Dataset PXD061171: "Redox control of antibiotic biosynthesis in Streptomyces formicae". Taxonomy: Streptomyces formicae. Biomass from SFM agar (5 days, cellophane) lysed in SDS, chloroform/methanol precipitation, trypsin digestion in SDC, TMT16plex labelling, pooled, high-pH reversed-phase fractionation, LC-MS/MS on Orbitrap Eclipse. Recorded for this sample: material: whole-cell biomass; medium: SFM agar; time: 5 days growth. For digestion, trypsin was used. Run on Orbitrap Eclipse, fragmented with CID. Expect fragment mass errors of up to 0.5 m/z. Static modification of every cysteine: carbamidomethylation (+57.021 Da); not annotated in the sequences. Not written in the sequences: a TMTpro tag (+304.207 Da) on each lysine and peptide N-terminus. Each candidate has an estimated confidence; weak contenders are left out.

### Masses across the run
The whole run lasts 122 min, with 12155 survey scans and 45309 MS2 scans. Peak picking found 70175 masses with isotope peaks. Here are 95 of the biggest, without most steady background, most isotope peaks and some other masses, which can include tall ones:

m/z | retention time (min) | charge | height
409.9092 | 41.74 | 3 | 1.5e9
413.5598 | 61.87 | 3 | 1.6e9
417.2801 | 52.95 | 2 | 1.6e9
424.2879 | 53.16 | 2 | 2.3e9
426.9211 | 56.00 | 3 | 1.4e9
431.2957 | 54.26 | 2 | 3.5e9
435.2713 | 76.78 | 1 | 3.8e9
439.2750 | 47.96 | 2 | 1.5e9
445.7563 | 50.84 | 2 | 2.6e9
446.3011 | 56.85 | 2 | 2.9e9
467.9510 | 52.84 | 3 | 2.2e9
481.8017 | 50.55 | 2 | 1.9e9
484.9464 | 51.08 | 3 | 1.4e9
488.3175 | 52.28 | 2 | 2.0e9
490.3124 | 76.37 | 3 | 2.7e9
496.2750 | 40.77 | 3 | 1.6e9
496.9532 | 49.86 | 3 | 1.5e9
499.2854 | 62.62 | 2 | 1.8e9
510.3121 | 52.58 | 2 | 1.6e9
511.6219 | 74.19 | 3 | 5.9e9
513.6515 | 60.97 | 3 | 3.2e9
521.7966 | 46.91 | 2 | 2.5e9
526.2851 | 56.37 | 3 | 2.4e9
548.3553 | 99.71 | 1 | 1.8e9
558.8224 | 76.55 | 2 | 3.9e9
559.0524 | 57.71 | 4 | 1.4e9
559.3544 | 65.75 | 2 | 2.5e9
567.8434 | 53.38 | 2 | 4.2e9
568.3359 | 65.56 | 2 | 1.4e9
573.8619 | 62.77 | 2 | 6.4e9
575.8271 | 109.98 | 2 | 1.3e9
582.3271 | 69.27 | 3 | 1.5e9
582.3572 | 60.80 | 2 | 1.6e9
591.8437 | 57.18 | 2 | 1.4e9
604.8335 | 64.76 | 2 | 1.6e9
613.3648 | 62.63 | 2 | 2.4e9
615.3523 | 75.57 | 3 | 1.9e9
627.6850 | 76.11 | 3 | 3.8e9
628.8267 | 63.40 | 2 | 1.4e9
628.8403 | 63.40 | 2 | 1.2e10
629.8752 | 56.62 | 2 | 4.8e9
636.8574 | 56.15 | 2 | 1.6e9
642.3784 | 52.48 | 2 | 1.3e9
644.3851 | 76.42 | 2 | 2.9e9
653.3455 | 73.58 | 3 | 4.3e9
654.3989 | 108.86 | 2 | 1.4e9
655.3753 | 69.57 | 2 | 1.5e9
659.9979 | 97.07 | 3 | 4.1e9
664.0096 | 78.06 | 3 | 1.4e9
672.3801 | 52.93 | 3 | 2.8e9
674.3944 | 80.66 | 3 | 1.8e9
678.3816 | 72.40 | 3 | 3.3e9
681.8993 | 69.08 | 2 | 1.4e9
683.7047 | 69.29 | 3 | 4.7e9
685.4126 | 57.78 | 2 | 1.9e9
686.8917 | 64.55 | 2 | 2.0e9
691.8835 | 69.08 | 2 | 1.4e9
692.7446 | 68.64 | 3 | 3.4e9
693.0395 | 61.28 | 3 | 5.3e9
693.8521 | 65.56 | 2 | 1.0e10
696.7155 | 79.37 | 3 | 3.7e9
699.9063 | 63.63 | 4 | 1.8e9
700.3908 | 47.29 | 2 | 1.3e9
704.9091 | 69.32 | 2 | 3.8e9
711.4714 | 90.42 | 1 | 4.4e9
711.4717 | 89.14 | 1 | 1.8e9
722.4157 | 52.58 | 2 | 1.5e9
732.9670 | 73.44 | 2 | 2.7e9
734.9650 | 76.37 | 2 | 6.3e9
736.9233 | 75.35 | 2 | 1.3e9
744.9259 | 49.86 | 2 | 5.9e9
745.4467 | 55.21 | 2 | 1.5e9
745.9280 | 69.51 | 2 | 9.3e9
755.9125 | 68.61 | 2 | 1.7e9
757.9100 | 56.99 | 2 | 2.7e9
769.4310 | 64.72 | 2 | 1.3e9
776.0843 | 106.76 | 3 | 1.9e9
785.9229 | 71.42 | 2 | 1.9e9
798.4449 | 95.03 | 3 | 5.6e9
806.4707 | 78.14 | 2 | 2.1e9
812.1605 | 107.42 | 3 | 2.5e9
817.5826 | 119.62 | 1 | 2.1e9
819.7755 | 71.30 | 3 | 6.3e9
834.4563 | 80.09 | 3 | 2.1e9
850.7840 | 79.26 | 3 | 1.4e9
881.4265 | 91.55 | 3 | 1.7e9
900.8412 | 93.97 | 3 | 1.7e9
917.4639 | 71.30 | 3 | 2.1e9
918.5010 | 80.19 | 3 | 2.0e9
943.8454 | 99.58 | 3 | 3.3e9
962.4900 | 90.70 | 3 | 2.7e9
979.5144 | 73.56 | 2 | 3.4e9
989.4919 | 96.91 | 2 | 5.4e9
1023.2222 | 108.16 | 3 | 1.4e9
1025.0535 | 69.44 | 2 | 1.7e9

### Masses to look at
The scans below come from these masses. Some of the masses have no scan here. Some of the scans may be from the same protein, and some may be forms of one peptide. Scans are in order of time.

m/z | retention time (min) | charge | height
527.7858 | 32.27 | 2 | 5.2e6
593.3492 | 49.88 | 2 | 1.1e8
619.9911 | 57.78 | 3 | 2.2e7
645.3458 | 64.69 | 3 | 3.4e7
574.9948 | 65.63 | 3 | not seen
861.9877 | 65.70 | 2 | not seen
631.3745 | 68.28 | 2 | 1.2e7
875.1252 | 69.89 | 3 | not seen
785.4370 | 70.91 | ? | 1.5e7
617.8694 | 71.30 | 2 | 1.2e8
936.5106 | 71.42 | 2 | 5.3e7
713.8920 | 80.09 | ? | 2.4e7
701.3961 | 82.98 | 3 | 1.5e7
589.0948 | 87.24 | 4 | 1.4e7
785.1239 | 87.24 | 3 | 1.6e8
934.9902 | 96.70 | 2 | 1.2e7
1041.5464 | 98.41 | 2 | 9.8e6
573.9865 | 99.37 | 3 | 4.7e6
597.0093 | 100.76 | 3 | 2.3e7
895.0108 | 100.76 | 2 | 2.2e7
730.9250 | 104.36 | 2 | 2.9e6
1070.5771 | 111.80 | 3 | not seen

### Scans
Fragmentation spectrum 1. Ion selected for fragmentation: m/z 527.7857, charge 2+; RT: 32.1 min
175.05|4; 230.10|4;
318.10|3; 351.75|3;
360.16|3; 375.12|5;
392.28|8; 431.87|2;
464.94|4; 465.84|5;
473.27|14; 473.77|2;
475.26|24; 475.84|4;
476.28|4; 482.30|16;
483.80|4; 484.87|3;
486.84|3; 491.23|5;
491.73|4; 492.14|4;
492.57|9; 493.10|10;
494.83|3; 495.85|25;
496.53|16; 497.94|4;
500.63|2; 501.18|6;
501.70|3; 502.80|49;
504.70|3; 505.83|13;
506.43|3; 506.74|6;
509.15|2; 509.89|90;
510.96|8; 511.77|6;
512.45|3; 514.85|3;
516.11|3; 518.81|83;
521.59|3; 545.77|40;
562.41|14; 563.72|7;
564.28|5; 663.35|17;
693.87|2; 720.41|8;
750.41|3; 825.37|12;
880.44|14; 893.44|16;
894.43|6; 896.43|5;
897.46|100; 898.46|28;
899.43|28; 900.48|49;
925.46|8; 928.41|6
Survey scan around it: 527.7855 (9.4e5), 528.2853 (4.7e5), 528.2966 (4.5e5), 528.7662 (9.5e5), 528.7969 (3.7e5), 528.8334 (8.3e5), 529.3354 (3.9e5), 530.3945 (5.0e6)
Identified fragments: 175.05 -> y(1) +R, 493.10 -> y(4) +TGC, 564.28 -> y(5) +A, 663.35 -> y(6) +V, 491.23 -> b(2) +SV, 562.41 -> b(3) +A, 720.41 -> b(5) +TG, 880.44 -> b(6) +C, 318.10 -> y(2)-NH3, 375.12 -> y(3)-NH3, 475.26 -> y(4)-H2O, 473.27 -> b(2)-H2O, 518.81 -> precursor-H2O^2
Call: SVATGCR (99%)

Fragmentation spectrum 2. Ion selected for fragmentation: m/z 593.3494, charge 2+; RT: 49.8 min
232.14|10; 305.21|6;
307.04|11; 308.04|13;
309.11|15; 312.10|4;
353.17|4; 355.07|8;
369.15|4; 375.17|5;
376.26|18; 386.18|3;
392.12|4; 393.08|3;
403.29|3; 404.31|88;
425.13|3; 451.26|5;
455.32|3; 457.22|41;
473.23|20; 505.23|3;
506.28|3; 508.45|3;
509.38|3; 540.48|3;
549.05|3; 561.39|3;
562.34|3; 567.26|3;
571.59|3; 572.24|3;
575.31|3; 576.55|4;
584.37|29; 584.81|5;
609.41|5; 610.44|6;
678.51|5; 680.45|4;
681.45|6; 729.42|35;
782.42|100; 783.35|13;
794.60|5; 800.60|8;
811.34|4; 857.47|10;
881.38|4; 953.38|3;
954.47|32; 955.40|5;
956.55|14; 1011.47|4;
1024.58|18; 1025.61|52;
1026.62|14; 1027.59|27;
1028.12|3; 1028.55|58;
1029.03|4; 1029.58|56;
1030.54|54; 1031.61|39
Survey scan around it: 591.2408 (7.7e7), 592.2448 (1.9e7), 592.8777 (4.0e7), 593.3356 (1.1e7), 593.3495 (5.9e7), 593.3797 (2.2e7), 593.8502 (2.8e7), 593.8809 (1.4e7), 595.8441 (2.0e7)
Identified fragments: 232.14 -> y(2) +GR, 386.18 -> y(4) +GP, 457.22 -> y(5) +A, 782.42 -> y(8) +PVE, 404.31 -> b(1) +V, 729.42 -> b(4) +PVE, 800.60 -> b(5) +A, 857.47 -> b(6) +G, 954.47 -> b(7) +P, 312.10 -> y(3)-NH3, 369.15 -> y(4)-NH3, 376.26 -> a(1), 473.23 -> a(2), 584.37 -> precursor-H2O^2, 783.35 -> y(8) isotope, 955.40 -> b(7) isotope
Call: VPVEAGPGR (98%)

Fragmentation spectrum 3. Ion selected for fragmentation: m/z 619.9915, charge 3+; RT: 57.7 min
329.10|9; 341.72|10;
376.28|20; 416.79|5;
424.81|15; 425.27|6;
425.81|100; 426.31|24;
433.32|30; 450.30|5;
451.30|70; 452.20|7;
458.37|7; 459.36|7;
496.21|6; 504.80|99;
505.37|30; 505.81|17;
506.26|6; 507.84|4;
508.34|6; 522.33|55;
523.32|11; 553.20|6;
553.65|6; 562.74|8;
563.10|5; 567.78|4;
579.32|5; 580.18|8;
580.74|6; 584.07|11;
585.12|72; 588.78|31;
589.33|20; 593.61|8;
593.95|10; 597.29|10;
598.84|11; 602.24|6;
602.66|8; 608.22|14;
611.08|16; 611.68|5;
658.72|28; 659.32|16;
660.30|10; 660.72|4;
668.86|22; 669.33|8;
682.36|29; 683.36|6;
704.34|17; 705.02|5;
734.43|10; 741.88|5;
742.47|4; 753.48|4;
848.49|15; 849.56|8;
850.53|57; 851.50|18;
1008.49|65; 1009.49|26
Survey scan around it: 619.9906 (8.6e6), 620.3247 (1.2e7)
Identified fragments: 451.30 -> y(1) +K, 522.33 -> y(2) +A, 682.36 -> y(3) +C, 341.72 -> y(3)^2, 753.48 -> y(4) +A, 850.53 -> y(5) +P, 425.81 -> y(5)^2, 562.74 -> y(7)^2 +NC, 741.88 -> y(10)^2 +PFN, 376.28 -> b(1) +A, 734.43 -> b(4) +PFN, 848.49 -> b(5) +N, 424.81 -> b(5)^2, 1008.49 -> b(6) +C, 504.80 -> b(6)^2, 588.78 -> b(8)^2 +PA, 668.86 -> b(9)^2 +C, 704.34 -> b(10)^2 +A, 433.32 -> y(1)-H2O, 452.20 -> y(1) isotope, 523.32 -> y(2) isotope, 683.36 -> y(3) isotope, 849.56 -> b(5) isotope, 851.50 -> y(5) isotope, 1009.49 -> b(6) isotope
Call: APFNNCPACAK (99%)

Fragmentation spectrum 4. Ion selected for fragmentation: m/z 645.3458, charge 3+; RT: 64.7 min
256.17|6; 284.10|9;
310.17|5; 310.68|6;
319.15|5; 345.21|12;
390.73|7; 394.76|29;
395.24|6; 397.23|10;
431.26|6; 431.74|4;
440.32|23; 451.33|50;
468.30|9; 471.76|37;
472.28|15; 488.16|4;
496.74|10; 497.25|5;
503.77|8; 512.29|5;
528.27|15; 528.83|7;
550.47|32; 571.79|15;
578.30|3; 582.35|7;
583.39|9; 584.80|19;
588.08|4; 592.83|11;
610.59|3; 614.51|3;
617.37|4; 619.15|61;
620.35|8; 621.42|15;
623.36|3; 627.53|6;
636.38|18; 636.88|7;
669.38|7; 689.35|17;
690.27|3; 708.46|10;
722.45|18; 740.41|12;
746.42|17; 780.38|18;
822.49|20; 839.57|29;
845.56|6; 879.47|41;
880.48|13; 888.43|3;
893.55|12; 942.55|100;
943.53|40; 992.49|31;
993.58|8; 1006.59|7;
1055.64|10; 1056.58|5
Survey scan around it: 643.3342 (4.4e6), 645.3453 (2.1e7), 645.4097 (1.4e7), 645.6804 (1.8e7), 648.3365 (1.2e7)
Identified fragments: 512.29 -> y(4), 583.39 -> y(5) +A, 746.42 -> y(6) +Y, 845.56 -> y(7) +V, 942.55 -> y(8) +P, 471.76 -> y(8)^2, 1055.64 -> y(9) +L, 528.27 -> y(9)^2, 780.38 -> b(5), 879.47 -> b(6) +V, 992.49 -> b(7) +L, 496.74 -> b(7)^2, 431.26 -> b(2)-H2O, 943.53 -> y(8) isotope, 993.58 -> b(7) isotope, 1056.58 -> y(9) isotope
Call: GSNGCVLPVYASHLR (99%)

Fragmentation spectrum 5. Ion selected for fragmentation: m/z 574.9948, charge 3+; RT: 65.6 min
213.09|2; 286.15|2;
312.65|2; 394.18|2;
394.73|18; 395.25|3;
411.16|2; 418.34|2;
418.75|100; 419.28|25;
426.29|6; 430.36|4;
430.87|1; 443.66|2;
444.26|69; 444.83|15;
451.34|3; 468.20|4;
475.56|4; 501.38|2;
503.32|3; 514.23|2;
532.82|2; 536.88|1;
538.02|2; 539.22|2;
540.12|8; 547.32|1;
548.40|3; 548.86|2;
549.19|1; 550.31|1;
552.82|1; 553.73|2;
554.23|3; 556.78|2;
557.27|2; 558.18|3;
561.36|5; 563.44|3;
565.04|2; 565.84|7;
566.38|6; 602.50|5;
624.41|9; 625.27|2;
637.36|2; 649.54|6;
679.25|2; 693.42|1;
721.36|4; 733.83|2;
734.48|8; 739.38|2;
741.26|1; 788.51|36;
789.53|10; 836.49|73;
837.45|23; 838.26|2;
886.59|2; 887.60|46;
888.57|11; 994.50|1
Identified fragments: 426.29 -> y(4), 624.41 -> y(6) +PT, 739.38 -> y(7) +D, 836.49 -> y(8) +P, 418.75 -> y(8)^2, 468.20 -> y(9)^2 +V, 532.82 -> y(10)^2 +E, 561.36 -> y(11)^2 +G, 503.32 -> b(2) +VV, 602.50 -> b(3) +V, 788.51 -> b(5) +GE, 394.73 -> b(5)^2, 887.60 -> b(6) +V, 444.26 -> b(6)^2, 649.54 -> b(10)^2, 625.27 -> y(6) isotope, 789.53 -> b(5) isotope, 837.45 -> y(8) isotope, 888.57 -> b(6) isotope
Call: VVVGEVPDPTPGPR (99%)

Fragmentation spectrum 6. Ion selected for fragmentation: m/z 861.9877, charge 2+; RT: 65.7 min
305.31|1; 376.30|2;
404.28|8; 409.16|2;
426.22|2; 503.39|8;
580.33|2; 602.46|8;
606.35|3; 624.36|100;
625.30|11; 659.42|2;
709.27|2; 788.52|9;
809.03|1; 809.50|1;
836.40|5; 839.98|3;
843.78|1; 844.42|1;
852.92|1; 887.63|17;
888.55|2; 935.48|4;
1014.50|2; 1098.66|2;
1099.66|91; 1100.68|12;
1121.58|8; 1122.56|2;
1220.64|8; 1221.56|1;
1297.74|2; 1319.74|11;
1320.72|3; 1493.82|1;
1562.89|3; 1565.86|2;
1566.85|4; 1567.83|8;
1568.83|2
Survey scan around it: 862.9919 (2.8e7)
Same neutral mass as scan 5, at another charge and at about the same time. Shared peaks include that scan's b(2), b(3), b(5), b(6), y(4), y(6) and y(8).
Identified fragments: 426.22 -> y(4), 624.36 -> y(6) +PT, 836.40 -> y(8) +PD, 935.48 -> y(9) +V, 1121.58 -> y(11) +GE, 1220.64 -> y(12) +V, 1319.74 -> y(13) +V, 404.28 -> b(1) +V, 503.39 -> b(2) +V, 602.46 -> b(3) +V, 659.42 -> b(4) +G, 788.52 -> b(5) +E, 887.63 -> b(6) +V, 1099.66 -> b(8) +PD, 1297.74 -> b(10) +PT, 606.35 -> y(6)-H2O, 376.30 -> a(1), 625.30 -> y(6) isotope, 888.55 -> b(6) isotope, 1100.68 -> b(8) isotope, 1122.56 -> y(11) isotope, 1221.56 -> y(12) isotope, 1320.72 -> y(13) isotope
Call: VVVGEVPDPTPGPR (99%)

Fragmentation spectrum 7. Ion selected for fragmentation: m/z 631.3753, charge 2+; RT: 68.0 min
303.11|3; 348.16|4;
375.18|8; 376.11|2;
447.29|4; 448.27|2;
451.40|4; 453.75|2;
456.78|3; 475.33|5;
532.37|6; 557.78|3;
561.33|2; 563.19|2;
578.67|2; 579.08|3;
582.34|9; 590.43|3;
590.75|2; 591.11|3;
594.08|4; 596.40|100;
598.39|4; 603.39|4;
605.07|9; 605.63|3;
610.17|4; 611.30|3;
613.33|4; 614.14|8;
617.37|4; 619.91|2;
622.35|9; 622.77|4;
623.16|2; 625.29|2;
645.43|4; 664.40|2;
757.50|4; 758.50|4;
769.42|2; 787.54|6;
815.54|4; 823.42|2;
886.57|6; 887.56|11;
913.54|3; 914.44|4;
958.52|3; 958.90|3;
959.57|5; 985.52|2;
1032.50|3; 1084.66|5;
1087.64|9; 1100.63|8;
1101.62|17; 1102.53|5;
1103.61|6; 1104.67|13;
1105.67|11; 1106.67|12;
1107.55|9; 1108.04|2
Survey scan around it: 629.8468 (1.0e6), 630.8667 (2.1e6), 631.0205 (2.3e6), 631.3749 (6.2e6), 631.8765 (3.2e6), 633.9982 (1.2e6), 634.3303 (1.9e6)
Identified fragments: 375.18 -> y(3) +AER, 617.37 -> y(5) +LE, 886.57 -> y(8) +VGL, 475.33 -> b(2) +AV, 532.37 -> b(3) +G, 645.43 -> b(4) +L, 887.56 -> b(6) +LE, 958.52 -> b(7) +A, 1087.64 -> b(8) +E, 769.42 -> y(7)-H2O, 348.16 -> a(1), 447.29 -> a(2), 622.35 -> precursor-H2O^2
Call: AVGLLEAER (99%)

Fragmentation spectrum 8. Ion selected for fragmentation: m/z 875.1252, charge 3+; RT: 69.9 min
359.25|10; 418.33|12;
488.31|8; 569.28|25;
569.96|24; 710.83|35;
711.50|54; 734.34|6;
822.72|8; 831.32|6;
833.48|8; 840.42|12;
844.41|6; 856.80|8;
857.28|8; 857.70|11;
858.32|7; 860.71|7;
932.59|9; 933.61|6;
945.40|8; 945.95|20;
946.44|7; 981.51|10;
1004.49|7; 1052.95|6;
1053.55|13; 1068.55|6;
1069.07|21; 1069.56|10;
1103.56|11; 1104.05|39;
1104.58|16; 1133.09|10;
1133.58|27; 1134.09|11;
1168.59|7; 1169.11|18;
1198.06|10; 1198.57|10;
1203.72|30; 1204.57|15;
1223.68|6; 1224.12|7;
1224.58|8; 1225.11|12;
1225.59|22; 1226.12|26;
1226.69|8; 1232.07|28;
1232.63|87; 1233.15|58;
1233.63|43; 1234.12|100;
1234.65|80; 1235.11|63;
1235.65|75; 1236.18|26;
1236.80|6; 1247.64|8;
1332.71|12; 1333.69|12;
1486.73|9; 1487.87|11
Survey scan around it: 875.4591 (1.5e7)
Identified fragments: 359.25 -> y(3) +ALR, 488.31 -> y(4) +E, 981.51 -> y(8), 569.28 -> y(9)^2 +R, 710.83 -> y(12)^2 +APD, 1052.95 -> y(20)^2, 1103.56 -> y(21)^2 +T, 418.33 -> b(1) +L, 833.48 -> b(6), 932.59 -> b(7) +V, 1203.72 -> b(10) +AAE, 1486.73 -> b(13) +APD, 1004.49 -> b(17)^2, 1068.55 -> b(18)^2 +E, 1133.09 -> b(19)^2 +E, 1168.59 -> b(20)^2 +A, 1225.59 -> b(21)^2 +L, 933.61 -> b(7) isotope, 1204.57 -> b(10) isotope
Call: LTGSLGVAAEAPDRYSNEEALR (99%)

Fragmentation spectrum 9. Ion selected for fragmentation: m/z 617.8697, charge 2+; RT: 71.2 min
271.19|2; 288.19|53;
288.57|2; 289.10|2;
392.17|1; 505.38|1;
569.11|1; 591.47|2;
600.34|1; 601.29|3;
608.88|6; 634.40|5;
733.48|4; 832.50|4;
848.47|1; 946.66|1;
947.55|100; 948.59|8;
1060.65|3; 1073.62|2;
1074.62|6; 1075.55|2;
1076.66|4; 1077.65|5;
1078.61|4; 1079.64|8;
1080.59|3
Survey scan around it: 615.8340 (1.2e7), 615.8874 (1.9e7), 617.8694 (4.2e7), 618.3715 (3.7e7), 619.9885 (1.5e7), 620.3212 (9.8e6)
Identified fragments: 288.19 -> y(2) +LR, 601.29 -> y(5) +VVD, 505.38 -> b(2) +SL, 634.40 -> b(3) +E, 733.48 -> b(4) +V, 832.50 -> b(5) +V, 947.55 -> b(6) +D, 1060.65 -> b(7) +L, 608.88 -> precursor-H2O^2, 948.59 -> b(6) isotope
Call: SLEVVDLR (99%)

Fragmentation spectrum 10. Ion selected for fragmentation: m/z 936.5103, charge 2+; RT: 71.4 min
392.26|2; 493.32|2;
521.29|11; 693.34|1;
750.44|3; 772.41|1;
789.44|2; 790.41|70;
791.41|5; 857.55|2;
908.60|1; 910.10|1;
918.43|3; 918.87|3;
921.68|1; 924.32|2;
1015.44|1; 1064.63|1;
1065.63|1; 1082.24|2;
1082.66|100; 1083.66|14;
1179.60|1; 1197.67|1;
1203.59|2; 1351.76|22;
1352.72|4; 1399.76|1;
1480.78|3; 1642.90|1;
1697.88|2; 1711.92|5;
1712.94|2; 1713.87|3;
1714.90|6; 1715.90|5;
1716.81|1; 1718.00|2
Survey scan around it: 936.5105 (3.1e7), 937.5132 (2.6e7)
Identified fragments: 1082.66 -> y(11), 1351.76 -> y(14) +PGD, 1480.78 -> y(15) +E, 392.26 -> b(1) +S, 521.29 -> b(2) +E, 790.41 -> b(5) +PGD, 1399.76 -> b(12), 1697.88 -> b(15) +QAV, 1064.63 -> y(11)-H2O, 772.41 -> b(5)-H2O, 791.41 -> b(5) isotope, 1083.66 -> y(11) isotope, 1352.72 -> y(14) isotope
Call: SEPGDPGATGLLQAVR (99%)

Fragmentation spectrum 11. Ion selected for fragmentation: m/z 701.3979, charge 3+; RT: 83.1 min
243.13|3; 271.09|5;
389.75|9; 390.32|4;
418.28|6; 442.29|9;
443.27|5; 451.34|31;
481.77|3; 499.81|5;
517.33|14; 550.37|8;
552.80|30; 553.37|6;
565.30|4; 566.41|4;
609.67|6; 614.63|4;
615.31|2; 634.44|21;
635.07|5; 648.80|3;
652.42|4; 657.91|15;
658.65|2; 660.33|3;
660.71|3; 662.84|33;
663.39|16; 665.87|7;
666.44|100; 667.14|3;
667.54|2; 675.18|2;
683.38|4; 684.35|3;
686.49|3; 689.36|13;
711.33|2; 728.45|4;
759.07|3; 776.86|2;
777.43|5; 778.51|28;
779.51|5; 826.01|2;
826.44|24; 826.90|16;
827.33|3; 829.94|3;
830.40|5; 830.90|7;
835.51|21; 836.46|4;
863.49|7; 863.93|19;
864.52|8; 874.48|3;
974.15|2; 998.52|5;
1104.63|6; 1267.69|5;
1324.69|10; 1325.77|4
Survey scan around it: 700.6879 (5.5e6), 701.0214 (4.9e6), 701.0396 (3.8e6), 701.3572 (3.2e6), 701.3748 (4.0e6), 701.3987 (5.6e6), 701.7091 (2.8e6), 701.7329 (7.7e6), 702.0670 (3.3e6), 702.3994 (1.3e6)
Identified fragments: 451.34 -> y(1) +K, 550.37 -> y(2) +V, 778.51 -> y(4) +PM, 389.75 -> y(4)^2, 835.51 -> y(5) +G, 418.28 -> y(5)^2, 998.52 -> y(6) +Y, 499.81 -> y(6)^2, 863.93 -> y(14)^2, 481.77 -> b(7)^2, 517.33 -> b(8)^2 +A, 1104.63 -> b(9) +A, 552.80 -> b(9)^2, 1267.69 -> b(10) +Y, 634.44 -> b(10)^2, 1324.69 -> b(11) +G, 662.84 -> b(11)^2, 776.86 -> b(13)^2 +PM, 826.44 -> b(14)^2 or y(13)-H2O^2, 779.51 -> y(4) isotope, 836.46 -> y(5) isotope, 1325.77 -> b(11) isotope
Call: AGSDLTLAAYGPMVK (99%)

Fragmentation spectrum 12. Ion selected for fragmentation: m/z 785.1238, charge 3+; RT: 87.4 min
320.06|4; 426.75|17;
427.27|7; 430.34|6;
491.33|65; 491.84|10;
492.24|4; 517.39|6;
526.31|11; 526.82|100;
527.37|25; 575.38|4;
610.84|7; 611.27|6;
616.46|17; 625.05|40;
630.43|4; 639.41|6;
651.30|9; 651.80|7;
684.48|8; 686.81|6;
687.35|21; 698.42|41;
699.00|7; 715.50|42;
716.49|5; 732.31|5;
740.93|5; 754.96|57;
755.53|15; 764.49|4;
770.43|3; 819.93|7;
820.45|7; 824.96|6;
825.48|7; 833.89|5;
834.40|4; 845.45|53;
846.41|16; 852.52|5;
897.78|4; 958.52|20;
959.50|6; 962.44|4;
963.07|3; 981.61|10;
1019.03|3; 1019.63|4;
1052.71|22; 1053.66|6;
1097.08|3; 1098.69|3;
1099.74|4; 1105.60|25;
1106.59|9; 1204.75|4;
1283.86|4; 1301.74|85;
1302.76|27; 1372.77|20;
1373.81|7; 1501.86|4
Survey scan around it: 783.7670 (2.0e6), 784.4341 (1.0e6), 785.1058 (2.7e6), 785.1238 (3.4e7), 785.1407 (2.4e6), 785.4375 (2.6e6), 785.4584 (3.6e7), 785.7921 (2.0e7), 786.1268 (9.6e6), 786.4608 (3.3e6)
Identified fragments: 430.34 -> y(4), 630.43 -> y(6) +AE, 687.35 -> y(7) +G, 845.45 -> y(9) +GT, 958.52 -> y(10) +L, 1105.60 -> y(11) +F, 1204.75 -> y(12) +V, 1301.74 -> y(13) +P, 651.30 -> y(13)^2, 1372.77 -> y(14) +A, 686.81 -> y(14)^2, 1501.86 -> y(15) +E, 819.93 -> y(16)^2 +H, 517.39 -> b(2) +LV, 616.46 -> b(3) +V, 715.50 -> b(4) +V, 852.52 -> b(5) +H, 426.75 -> b(5)^2, 981.61 -> b(6) +E, 491.33 -> b(6)^2, 1052.71 -> b(7) +A, 526.82 -> b(7)^2, 575.38 -> b(8)^2 +P, 625.05 -> b(9)^2 +V, 698.42 -> b(10)^2 +F, 754.96 -> b(11)^2 +L, 1019.03 -> b(17)^2, 770.43 -> y(8)-H2O, 824.96 -> b(13)-H2O^2, 716.49 -> b(4) isotope, 846.41 -> y(9) isotope, 1053.66 -> b(7) isotope, 1106.59 -> y(11) isotope, 1302.76 -> y(13) isotope, 1373.81 -> y(14) isotope
Call: LVVVHEAPVFLGTGAEIAAR (99%)

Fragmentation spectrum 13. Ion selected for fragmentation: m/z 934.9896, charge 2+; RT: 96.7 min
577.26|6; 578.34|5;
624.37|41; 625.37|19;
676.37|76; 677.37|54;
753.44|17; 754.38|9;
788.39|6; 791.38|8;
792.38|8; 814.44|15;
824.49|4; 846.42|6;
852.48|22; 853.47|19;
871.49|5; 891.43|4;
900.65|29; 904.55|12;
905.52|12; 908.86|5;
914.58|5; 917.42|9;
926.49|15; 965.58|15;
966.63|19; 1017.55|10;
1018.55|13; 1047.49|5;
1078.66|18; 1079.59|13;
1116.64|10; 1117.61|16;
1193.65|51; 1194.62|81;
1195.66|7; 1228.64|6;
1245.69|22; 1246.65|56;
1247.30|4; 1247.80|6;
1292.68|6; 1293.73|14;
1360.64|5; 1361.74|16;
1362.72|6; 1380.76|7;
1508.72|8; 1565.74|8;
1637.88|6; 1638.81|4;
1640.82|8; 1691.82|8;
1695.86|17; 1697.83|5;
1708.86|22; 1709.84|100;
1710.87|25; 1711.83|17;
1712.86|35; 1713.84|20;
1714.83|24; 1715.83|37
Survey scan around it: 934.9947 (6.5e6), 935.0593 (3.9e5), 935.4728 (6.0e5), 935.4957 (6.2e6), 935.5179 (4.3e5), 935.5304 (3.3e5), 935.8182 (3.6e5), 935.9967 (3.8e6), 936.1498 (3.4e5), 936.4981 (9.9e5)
Identified fragments: 577.26 -> y(4), 676.37 -> y(5) +V, 791.38 -> y(6) +D, 904.55 -> y(7) +L, 1017.55 -> y(8) +I, 1116.64 -> y(9) +V, 1245.69 -> y(10) +E, 1360.64 -> y(11) +D, 624.37 -> b(3) +GFD, 753.44 -> b(4) +E, 852.48 -> b(5) +V, 965.58 -> b(6) +I, 1078.66 -> b(7) +L, 1193.65 -> b(8) +D, 1292.68 -> b(9) +V, 1565.74 -> b(11) +SW, 1228.64 -> y(10)-NH3, 1361.74 -> b(10)-H2O, 824.49 -> a(5), 625.37 -> b(3) isotope, 754.38 -> b(4) isotope, 1079.59 -> b(7) isotope, 1362.72 -> b(10)-H2O isotope
Call: GFDEVILDVSWER (99%)

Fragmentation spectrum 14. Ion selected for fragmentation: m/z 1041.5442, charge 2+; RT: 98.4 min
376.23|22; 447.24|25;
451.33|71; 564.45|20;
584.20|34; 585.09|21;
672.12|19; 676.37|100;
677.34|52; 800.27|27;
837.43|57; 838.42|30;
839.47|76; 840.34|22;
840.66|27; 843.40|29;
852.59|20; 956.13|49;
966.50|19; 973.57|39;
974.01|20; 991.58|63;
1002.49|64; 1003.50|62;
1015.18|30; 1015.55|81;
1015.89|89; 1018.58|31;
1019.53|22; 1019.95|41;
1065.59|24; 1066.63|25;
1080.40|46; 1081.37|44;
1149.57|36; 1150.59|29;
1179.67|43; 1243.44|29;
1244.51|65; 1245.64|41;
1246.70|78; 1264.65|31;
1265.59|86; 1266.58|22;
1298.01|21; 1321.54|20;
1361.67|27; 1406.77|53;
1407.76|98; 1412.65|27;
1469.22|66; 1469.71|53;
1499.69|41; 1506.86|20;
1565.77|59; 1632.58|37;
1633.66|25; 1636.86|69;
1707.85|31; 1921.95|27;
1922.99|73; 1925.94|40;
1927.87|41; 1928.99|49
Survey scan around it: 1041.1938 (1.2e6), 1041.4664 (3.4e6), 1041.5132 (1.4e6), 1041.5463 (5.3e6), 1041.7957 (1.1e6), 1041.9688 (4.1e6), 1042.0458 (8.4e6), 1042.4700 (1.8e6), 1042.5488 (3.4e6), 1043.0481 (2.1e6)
Relative to scan 13, the neutral mass is about 213.11 Da heavier. The peaks in common include that scan's y(5) and y(10). Moved by the same mass: that scan's b(3) to 837.43 (b(6) here), b(4) to 966.50 (b(7) here), b(5) to 1065.59 (b(8) here), b(8) to 1406.77 (b(11) here).
Identified fragments: 676.37 -> y(5), 1245.64 -> y(10), 376.23 -> b(1) +A, 447.24 -> b(2) +A, 837.43 -> b(6), 966.50 -> b(7) +E, 1065.59 -> b(8) +V, 1406.77 -> b(11) +ILD, 672.12 -> y(11)-H2O^2, 677.34 -> y(5) isotope, 838.42 -> b(6) isotope
Call: AAAGFDEVILDVSWER (60%)

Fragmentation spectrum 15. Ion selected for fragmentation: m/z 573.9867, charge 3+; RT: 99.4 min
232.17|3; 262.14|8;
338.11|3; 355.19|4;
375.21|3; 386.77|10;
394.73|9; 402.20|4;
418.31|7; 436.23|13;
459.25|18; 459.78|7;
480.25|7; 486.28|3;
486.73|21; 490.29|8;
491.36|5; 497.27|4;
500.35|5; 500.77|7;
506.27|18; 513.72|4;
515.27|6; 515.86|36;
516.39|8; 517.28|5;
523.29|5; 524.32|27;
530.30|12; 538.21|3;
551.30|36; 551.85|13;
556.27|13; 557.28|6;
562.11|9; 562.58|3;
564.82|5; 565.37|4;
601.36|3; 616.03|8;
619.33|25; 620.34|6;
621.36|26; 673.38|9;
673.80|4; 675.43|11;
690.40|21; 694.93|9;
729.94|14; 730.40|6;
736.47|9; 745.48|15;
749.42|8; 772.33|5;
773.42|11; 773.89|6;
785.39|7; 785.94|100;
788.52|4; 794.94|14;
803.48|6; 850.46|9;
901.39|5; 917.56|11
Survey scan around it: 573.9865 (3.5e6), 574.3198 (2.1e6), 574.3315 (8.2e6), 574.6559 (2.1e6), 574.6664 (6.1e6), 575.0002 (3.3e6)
Identified fragments: 262.14 -> y(2) +SR, 375.21 -> y(3) +L, 490.29 -> y(4) +D, 619.33 -> y(5) +E, 690.40 -> y(6) +A, 803.48 -> y(7) +L, 402.20 -> y(7)^2, 523.29 -> y(9)^2 +LE, 675.43 -> b(3) +QEI, 788.52 -> b(4) +L, 917.56 -> b(5) +E, 515.86 -> b(6)^2 +L, 551.30 -> b(7)^2 +A, 616.03 -> b(8)^2 +E, 729.94 -> b(10)^2 +DL, 773.42 -> b(11)^2 +S, 601.36 -> y(5)-H2O, 673.38 -> b(9)^2 or y(6)-NH3, 620.34 -> y(5) isotope
Call: QEILELAEDLSR (99%)

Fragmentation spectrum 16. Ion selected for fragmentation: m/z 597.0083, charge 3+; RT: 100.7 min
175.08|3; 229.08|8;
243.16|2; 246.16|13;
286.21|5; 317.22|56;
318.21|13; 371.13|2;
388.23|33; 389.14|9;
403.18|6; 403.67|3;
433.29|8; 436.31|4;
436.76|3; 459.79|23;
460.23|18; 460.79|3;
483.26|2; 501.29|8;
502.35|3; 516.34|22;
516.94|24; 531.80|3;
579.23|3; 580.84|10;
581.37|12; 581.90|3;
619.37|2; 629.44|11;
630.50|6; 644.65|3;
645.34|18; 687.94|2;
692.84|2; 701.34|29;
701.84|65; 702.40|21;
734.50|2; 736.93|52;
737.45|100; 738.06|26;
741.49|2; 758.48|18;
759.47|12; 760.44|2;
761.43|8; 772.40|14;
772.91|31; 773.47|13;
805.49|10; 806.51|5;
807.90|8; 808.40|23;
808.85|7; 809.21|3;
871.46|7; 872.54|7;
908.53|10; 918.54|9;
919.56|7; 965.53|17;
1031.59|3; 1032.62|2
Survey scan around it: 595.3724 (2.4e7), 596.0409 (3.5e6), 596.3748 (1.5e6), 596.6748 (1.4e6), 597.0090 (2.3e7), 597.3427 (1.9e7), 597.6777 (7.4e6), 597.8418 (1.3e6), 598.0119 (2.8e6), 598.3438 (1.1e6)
Identified fragments: 175.08 -> y(1) +R, 246.16 -> y(2) +A, 317.22 -> y(3) +A, 388.23 -> y(4) +A, 501.29 -> y(5) +L, 629.44 -> y(6) +Q, 758.48 -> y(7) +E, 871.46 -> y(8) +L, 436.31 -> y(8)^2, 619.37 -> b(3) +NTV, 734.50 -> b(4) +D, 805.49 -> b(5) +A, 918.54 -> b(6) +L, 459.79 -> b(6)^2, 1031.59 -> b(7) +L, 516.34 -> b(7)^2, 580.84 -> b(8)^2 +E, 645.34 -> b(9)^2 +Q, 701.84 -> b(10)^2 +L, 736.93 -> b(11)^2 +A, 772.91 -> b(12)^2 +A, 808.40 -> b(13)^2 +A, 229.08 -> y(2)-NH3, 389.14 -> y(4) isotope, 630.50 -> y(6) isotope, 806.51 -> b(5) isotope, 919.56 -> b(6) isotope
Call: NTVDALLEQLAAAR (99%)

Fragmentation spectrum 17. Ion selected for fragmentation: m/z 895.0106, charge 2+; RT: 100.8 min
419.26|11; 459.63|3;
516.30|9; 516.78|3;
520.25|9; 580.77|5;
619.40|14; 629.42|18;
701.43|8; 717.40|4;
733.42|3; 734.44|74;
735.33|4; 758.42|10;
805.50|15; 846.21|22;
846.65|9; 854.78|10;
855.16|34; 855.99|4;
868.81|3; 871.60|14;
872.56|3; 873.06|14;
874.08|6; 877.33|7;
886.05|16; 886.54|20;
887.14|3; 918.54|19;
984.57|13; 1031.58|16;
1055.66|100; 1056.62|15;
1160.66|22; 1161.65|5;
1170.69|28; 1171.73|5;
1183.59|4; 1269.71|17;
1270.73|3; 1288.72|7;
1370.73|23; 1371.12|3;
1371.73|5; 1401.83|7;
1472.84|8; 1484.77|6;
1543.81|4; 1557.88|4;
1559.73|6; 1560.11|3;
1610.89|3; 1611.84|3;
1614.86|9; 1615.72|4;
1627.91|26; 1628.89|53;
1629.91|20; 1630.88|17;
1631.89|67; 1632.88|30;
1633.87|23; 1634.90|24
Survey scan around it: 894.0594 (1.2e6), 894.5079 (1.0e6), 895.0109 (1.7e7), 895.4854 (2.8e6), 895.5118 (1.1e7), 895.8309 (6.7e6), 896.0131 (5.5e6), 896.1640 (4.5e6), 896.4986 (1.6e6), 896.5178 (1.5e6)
The same neutral mass as scan 16, at another charge and at about the same time. The peaks in common include that scan's b(3), b(4), b(5), b(6), b(7), y(6), y(7) and y(8).
Identified fragments: 629.42 -> y(6), 758.42 -> y(7) +E, 871.60 -> y(8) +L, 984.57 -> y(9) +L, 1055.66 -> y(10) +A, 1170.69 -> y(11) +D, 1269.71 -> y(12) +V, 1370.73 -> y(13) +T, 419.26 -> b(1) +N, 520.25 -> b(2) +T, 619.40 -> b(3) +V, 734.44 -> b(4) +D, 805.50 -> b(5) +A, 918.54 -> b(6) +L, 1031.58 -> b(7) +L, 1160.66 -> b(8) +E, 1288.72 -> b(9) +Q, 1401.83 -> b(10) +L, 1472.84 -> b(11) +A, 1543.81 -> b(12) +A, 1614.86 -> b(13) +A, 717.40 -> b(4)-NH3, 886.05 -> precursor-H2O^2, 735.33 -> b(4) isotope, 872.56 -> y(8) isotope, 1056.62 -> y(10) isotope, 1161.65 -> b(8) isotope, 1171.73 -> y(11) isotope, 1615.72 -> b(13) isotope
Call: NTVDALLEQLAAAR (99%)

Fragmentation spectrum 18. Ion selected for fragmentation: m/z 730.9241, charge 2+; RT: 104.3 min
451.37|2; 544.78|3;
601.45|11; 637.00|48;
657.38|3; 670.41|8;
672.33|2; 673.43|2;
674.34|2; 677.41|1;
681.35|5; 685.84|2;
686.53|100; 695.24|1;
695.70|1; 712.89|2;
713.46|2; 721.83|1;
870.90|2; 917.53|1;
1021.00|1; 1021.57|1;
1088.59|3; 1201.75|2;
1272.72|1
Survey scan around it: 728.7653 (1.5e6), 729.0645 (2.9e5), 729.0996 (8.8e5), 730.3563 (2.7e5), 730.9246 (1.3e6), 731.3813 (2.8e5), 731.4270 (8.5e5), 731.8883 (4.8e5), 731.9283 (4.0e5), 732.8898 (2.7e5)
Identified fragments: 1088.59 -> b(8), 1201.75 -> b(9) +L, 601.45 -> b(9)^2, 1272.72 -> b(10) +A
Call: AALLGDGWLAVA (90%)

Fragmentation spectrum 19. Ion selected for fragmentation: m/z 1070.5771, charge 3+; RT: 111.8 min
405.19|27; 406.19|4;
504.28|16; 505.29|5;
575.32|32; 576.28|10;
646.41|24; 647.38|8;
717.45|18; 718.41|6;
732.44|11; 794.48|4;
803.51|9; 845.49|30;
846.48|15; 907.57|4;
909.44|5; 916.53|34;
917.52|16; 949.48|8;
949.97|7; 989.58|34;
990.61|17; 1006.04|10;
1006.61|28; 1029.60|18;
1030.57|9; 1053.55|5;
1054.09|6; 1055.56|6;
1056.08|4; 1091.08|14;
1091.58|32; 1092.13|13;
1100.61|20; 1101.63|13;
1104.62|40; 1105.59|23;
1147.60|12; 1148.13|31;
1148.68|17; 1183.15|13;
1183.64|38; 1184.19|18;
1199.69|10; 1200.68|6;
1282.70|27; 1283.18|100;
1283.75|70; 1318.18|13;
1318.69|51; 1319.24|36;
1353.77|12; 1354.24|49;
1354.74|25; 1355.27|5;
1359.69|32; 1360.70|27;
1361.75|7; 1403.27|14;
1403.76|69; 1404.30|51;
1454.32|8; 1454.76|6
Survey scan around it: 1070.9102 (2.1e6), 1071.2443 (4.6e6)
Identified fragments: 405.19 -> y(3) +TER, 504.28 -> y(4) +V, 575.32 -> y(5) +A, 646.41 -> y(6) +A, 717.45 -> y(7) +A, 845.49 -> y(8) +Q, 916.53 -> y(9) +A, 1029.60 -> y(10) +L, 1100.61 -> y(11) +A, 1199.69 -> y(12) +V, 1053.55 -> y(21)^2, 732.44 -> b(5), 803.51 -> b(6) +A, 989.58 -> b(7) +W, 1104.62 -> b(8) +D, 1359.69 -> b(11) +PSA, 949.48 -> b(16)^2, 1006.04 -> b(17)^2 +L, 1055.56 -> b(18)^2 +V, 1091.08 -> b(19)^2 +A, 1147.60 -> b(20)^2 +L, 1183.15 -> b(21)^2 +A, 1283.18 -> b(23)^2 +QA, 1318.69 -> b(24)^2 +A, 1353.77 -> b(25)^2 +A, 1403.27 -> b(26)^2 +V, 406.19 -> y(3) isotope, 505.29 -> y(4) isotope, 576.28 -> y(5) isotope, 647.38 -> y(6) isotope, 718.41 -> y(7) isotope, 846.48 -> y(8) isotope, 917.52 -> y(9) isotope, 990.61 -> b(7) isotope, 1030.57 -> y(10) isotope, 1101.63 -> y(11) isotope, 1105.59 -> b(8) isotope, 1200.68 -> y(12) isotope, 1360.70 -> b(11) isotope
Call: ADGAIAWDPSAPQLEALVALAQAAAVTER (99%)

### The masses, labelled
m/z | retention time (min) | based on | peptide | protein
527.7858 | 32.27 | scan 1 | SVATGCR | DNA primase/polymerase bifunctional N-terminal domain-containing protein (A0A291Q7B5)
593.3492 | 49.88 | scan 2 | VPVEAGPGR | Regulatory protein (A0A291QHH1)
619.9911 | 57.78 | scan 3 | APFNNCPACAK | DNA primase/polymerase bifunctional N-terminal domain-containing protein (A0A291Q7B5)
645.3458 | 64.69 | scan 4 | GSNGCVLPVYASHLR | Regulatory protein (A0A291QHH1)
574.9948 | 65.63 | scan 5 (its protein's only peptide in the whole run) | VVVGEVPDPTPGPR | 2-deoxy-scyllo-inosamine dehydrogenase (A0A291Q4W5) (rests on one peptide)
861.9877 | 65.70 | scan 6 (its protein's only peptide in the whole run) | VVVGEVPDPTPGPR | 2-deoxy-scyllo-inosamine dehydrogenase (A0A291Q4W5) (rests on one peptide)
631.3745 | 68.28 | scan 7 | AVGLLEAER | Hydride transferase 1 (A0A291Q2M9)
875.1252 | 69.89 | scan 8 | LTGSLGVAAEAPDRYSNEEALR | Regulatory protein (A0A291QHH1)
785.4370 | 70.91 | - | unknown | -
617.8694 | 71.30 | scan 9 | SLEVVDLR | Pyruvate dehydrogenase E1 component beta subunit (A0A291QC07)
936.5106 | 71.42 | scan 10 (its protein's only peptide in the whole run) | SEPGDPGATGLLQAVR | Putative integral membrane protein (A0A291QB64) (rests on one peptide)
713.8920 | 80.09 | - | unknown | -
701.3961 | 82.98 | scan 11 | AGSDLTLAAYGPMVK | Pyruvate dehydrogenase E1 component beta subunit (A0A291QC07)
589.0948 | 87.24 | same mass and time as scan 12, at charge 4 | LVVVHEAPVFLGTGAEIAAR | Pyruvate dehydrogenase E1 component beta subunit (A0A291QC07)
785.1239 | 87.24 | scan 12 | LVVVHEAPVFLGTGAEIAAR | Pyruvate dehydrogenase E1 component beta subunit (A0A291QC07)
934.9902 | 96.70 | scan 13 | GFDEVILDVSWER | Hydride transferase 1 (A0A291Q2M9)
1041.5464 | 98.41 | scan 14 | AAAGFDEVILDVSWER (uncertain) | Hydride transferase 1 (A0A291Q2M9), if the peptide is right
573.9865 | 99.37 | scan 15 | QEILELAEDLSR | Regulatory protein (A0A291QHH1)
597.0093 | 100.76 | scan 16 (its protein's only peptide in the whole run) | NTVDALLEQLAAAR | Carrier domain-containing protein (A0A291QD05) (rests on one peptide)
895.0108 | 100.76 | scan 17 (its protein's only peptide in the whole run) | NTVDALLEQLAAAR | Carrier domain-containing protein (A0A291QD05) (rests on one peptide)
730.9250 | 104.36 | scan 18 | AALLGDGWLAVA | Hydride transferase 1 (A0A291Q2M9)
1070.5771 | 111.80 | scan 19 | ADGAIAWDPSAPQLEALVALAQAAAVTER | Hydride transferase 1 (A0A291Q2M9)

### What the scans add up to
- Scans 1 and 3: 2 peptides of DNA primase/polymerase bifunctional N-terminal domain-containing protein (KY5_2581, A0A291Q7B5). These scans cover residues 41-51 and 212-218 of its 304 residues.
- Scans 2, 4, 8 and 15: 4 peptides of Regulatory protein (KY5_5875c, A0A291QHH1). These scans cover residues 225-239, 347-355, 397-418 and 602-613 of its 873 residues.
- Scans 7, 13, 18 and 19: 4 peptides of Hydride transferase 1 (KY5_0706, A0A291Q2M9). These scans cover residues 54-82, 198-209, 222-230 and 267-279 of its 305 residues. Scan 14 may belong here too.
- Scans 9, 11 and 12: 3 peptides of Pyruvate dehydrogenase E1 component beta subunit (KY5_4134, A0A291QC07). These scans cover residues 202-216, 231-238 and 258-277 of its 326 residues.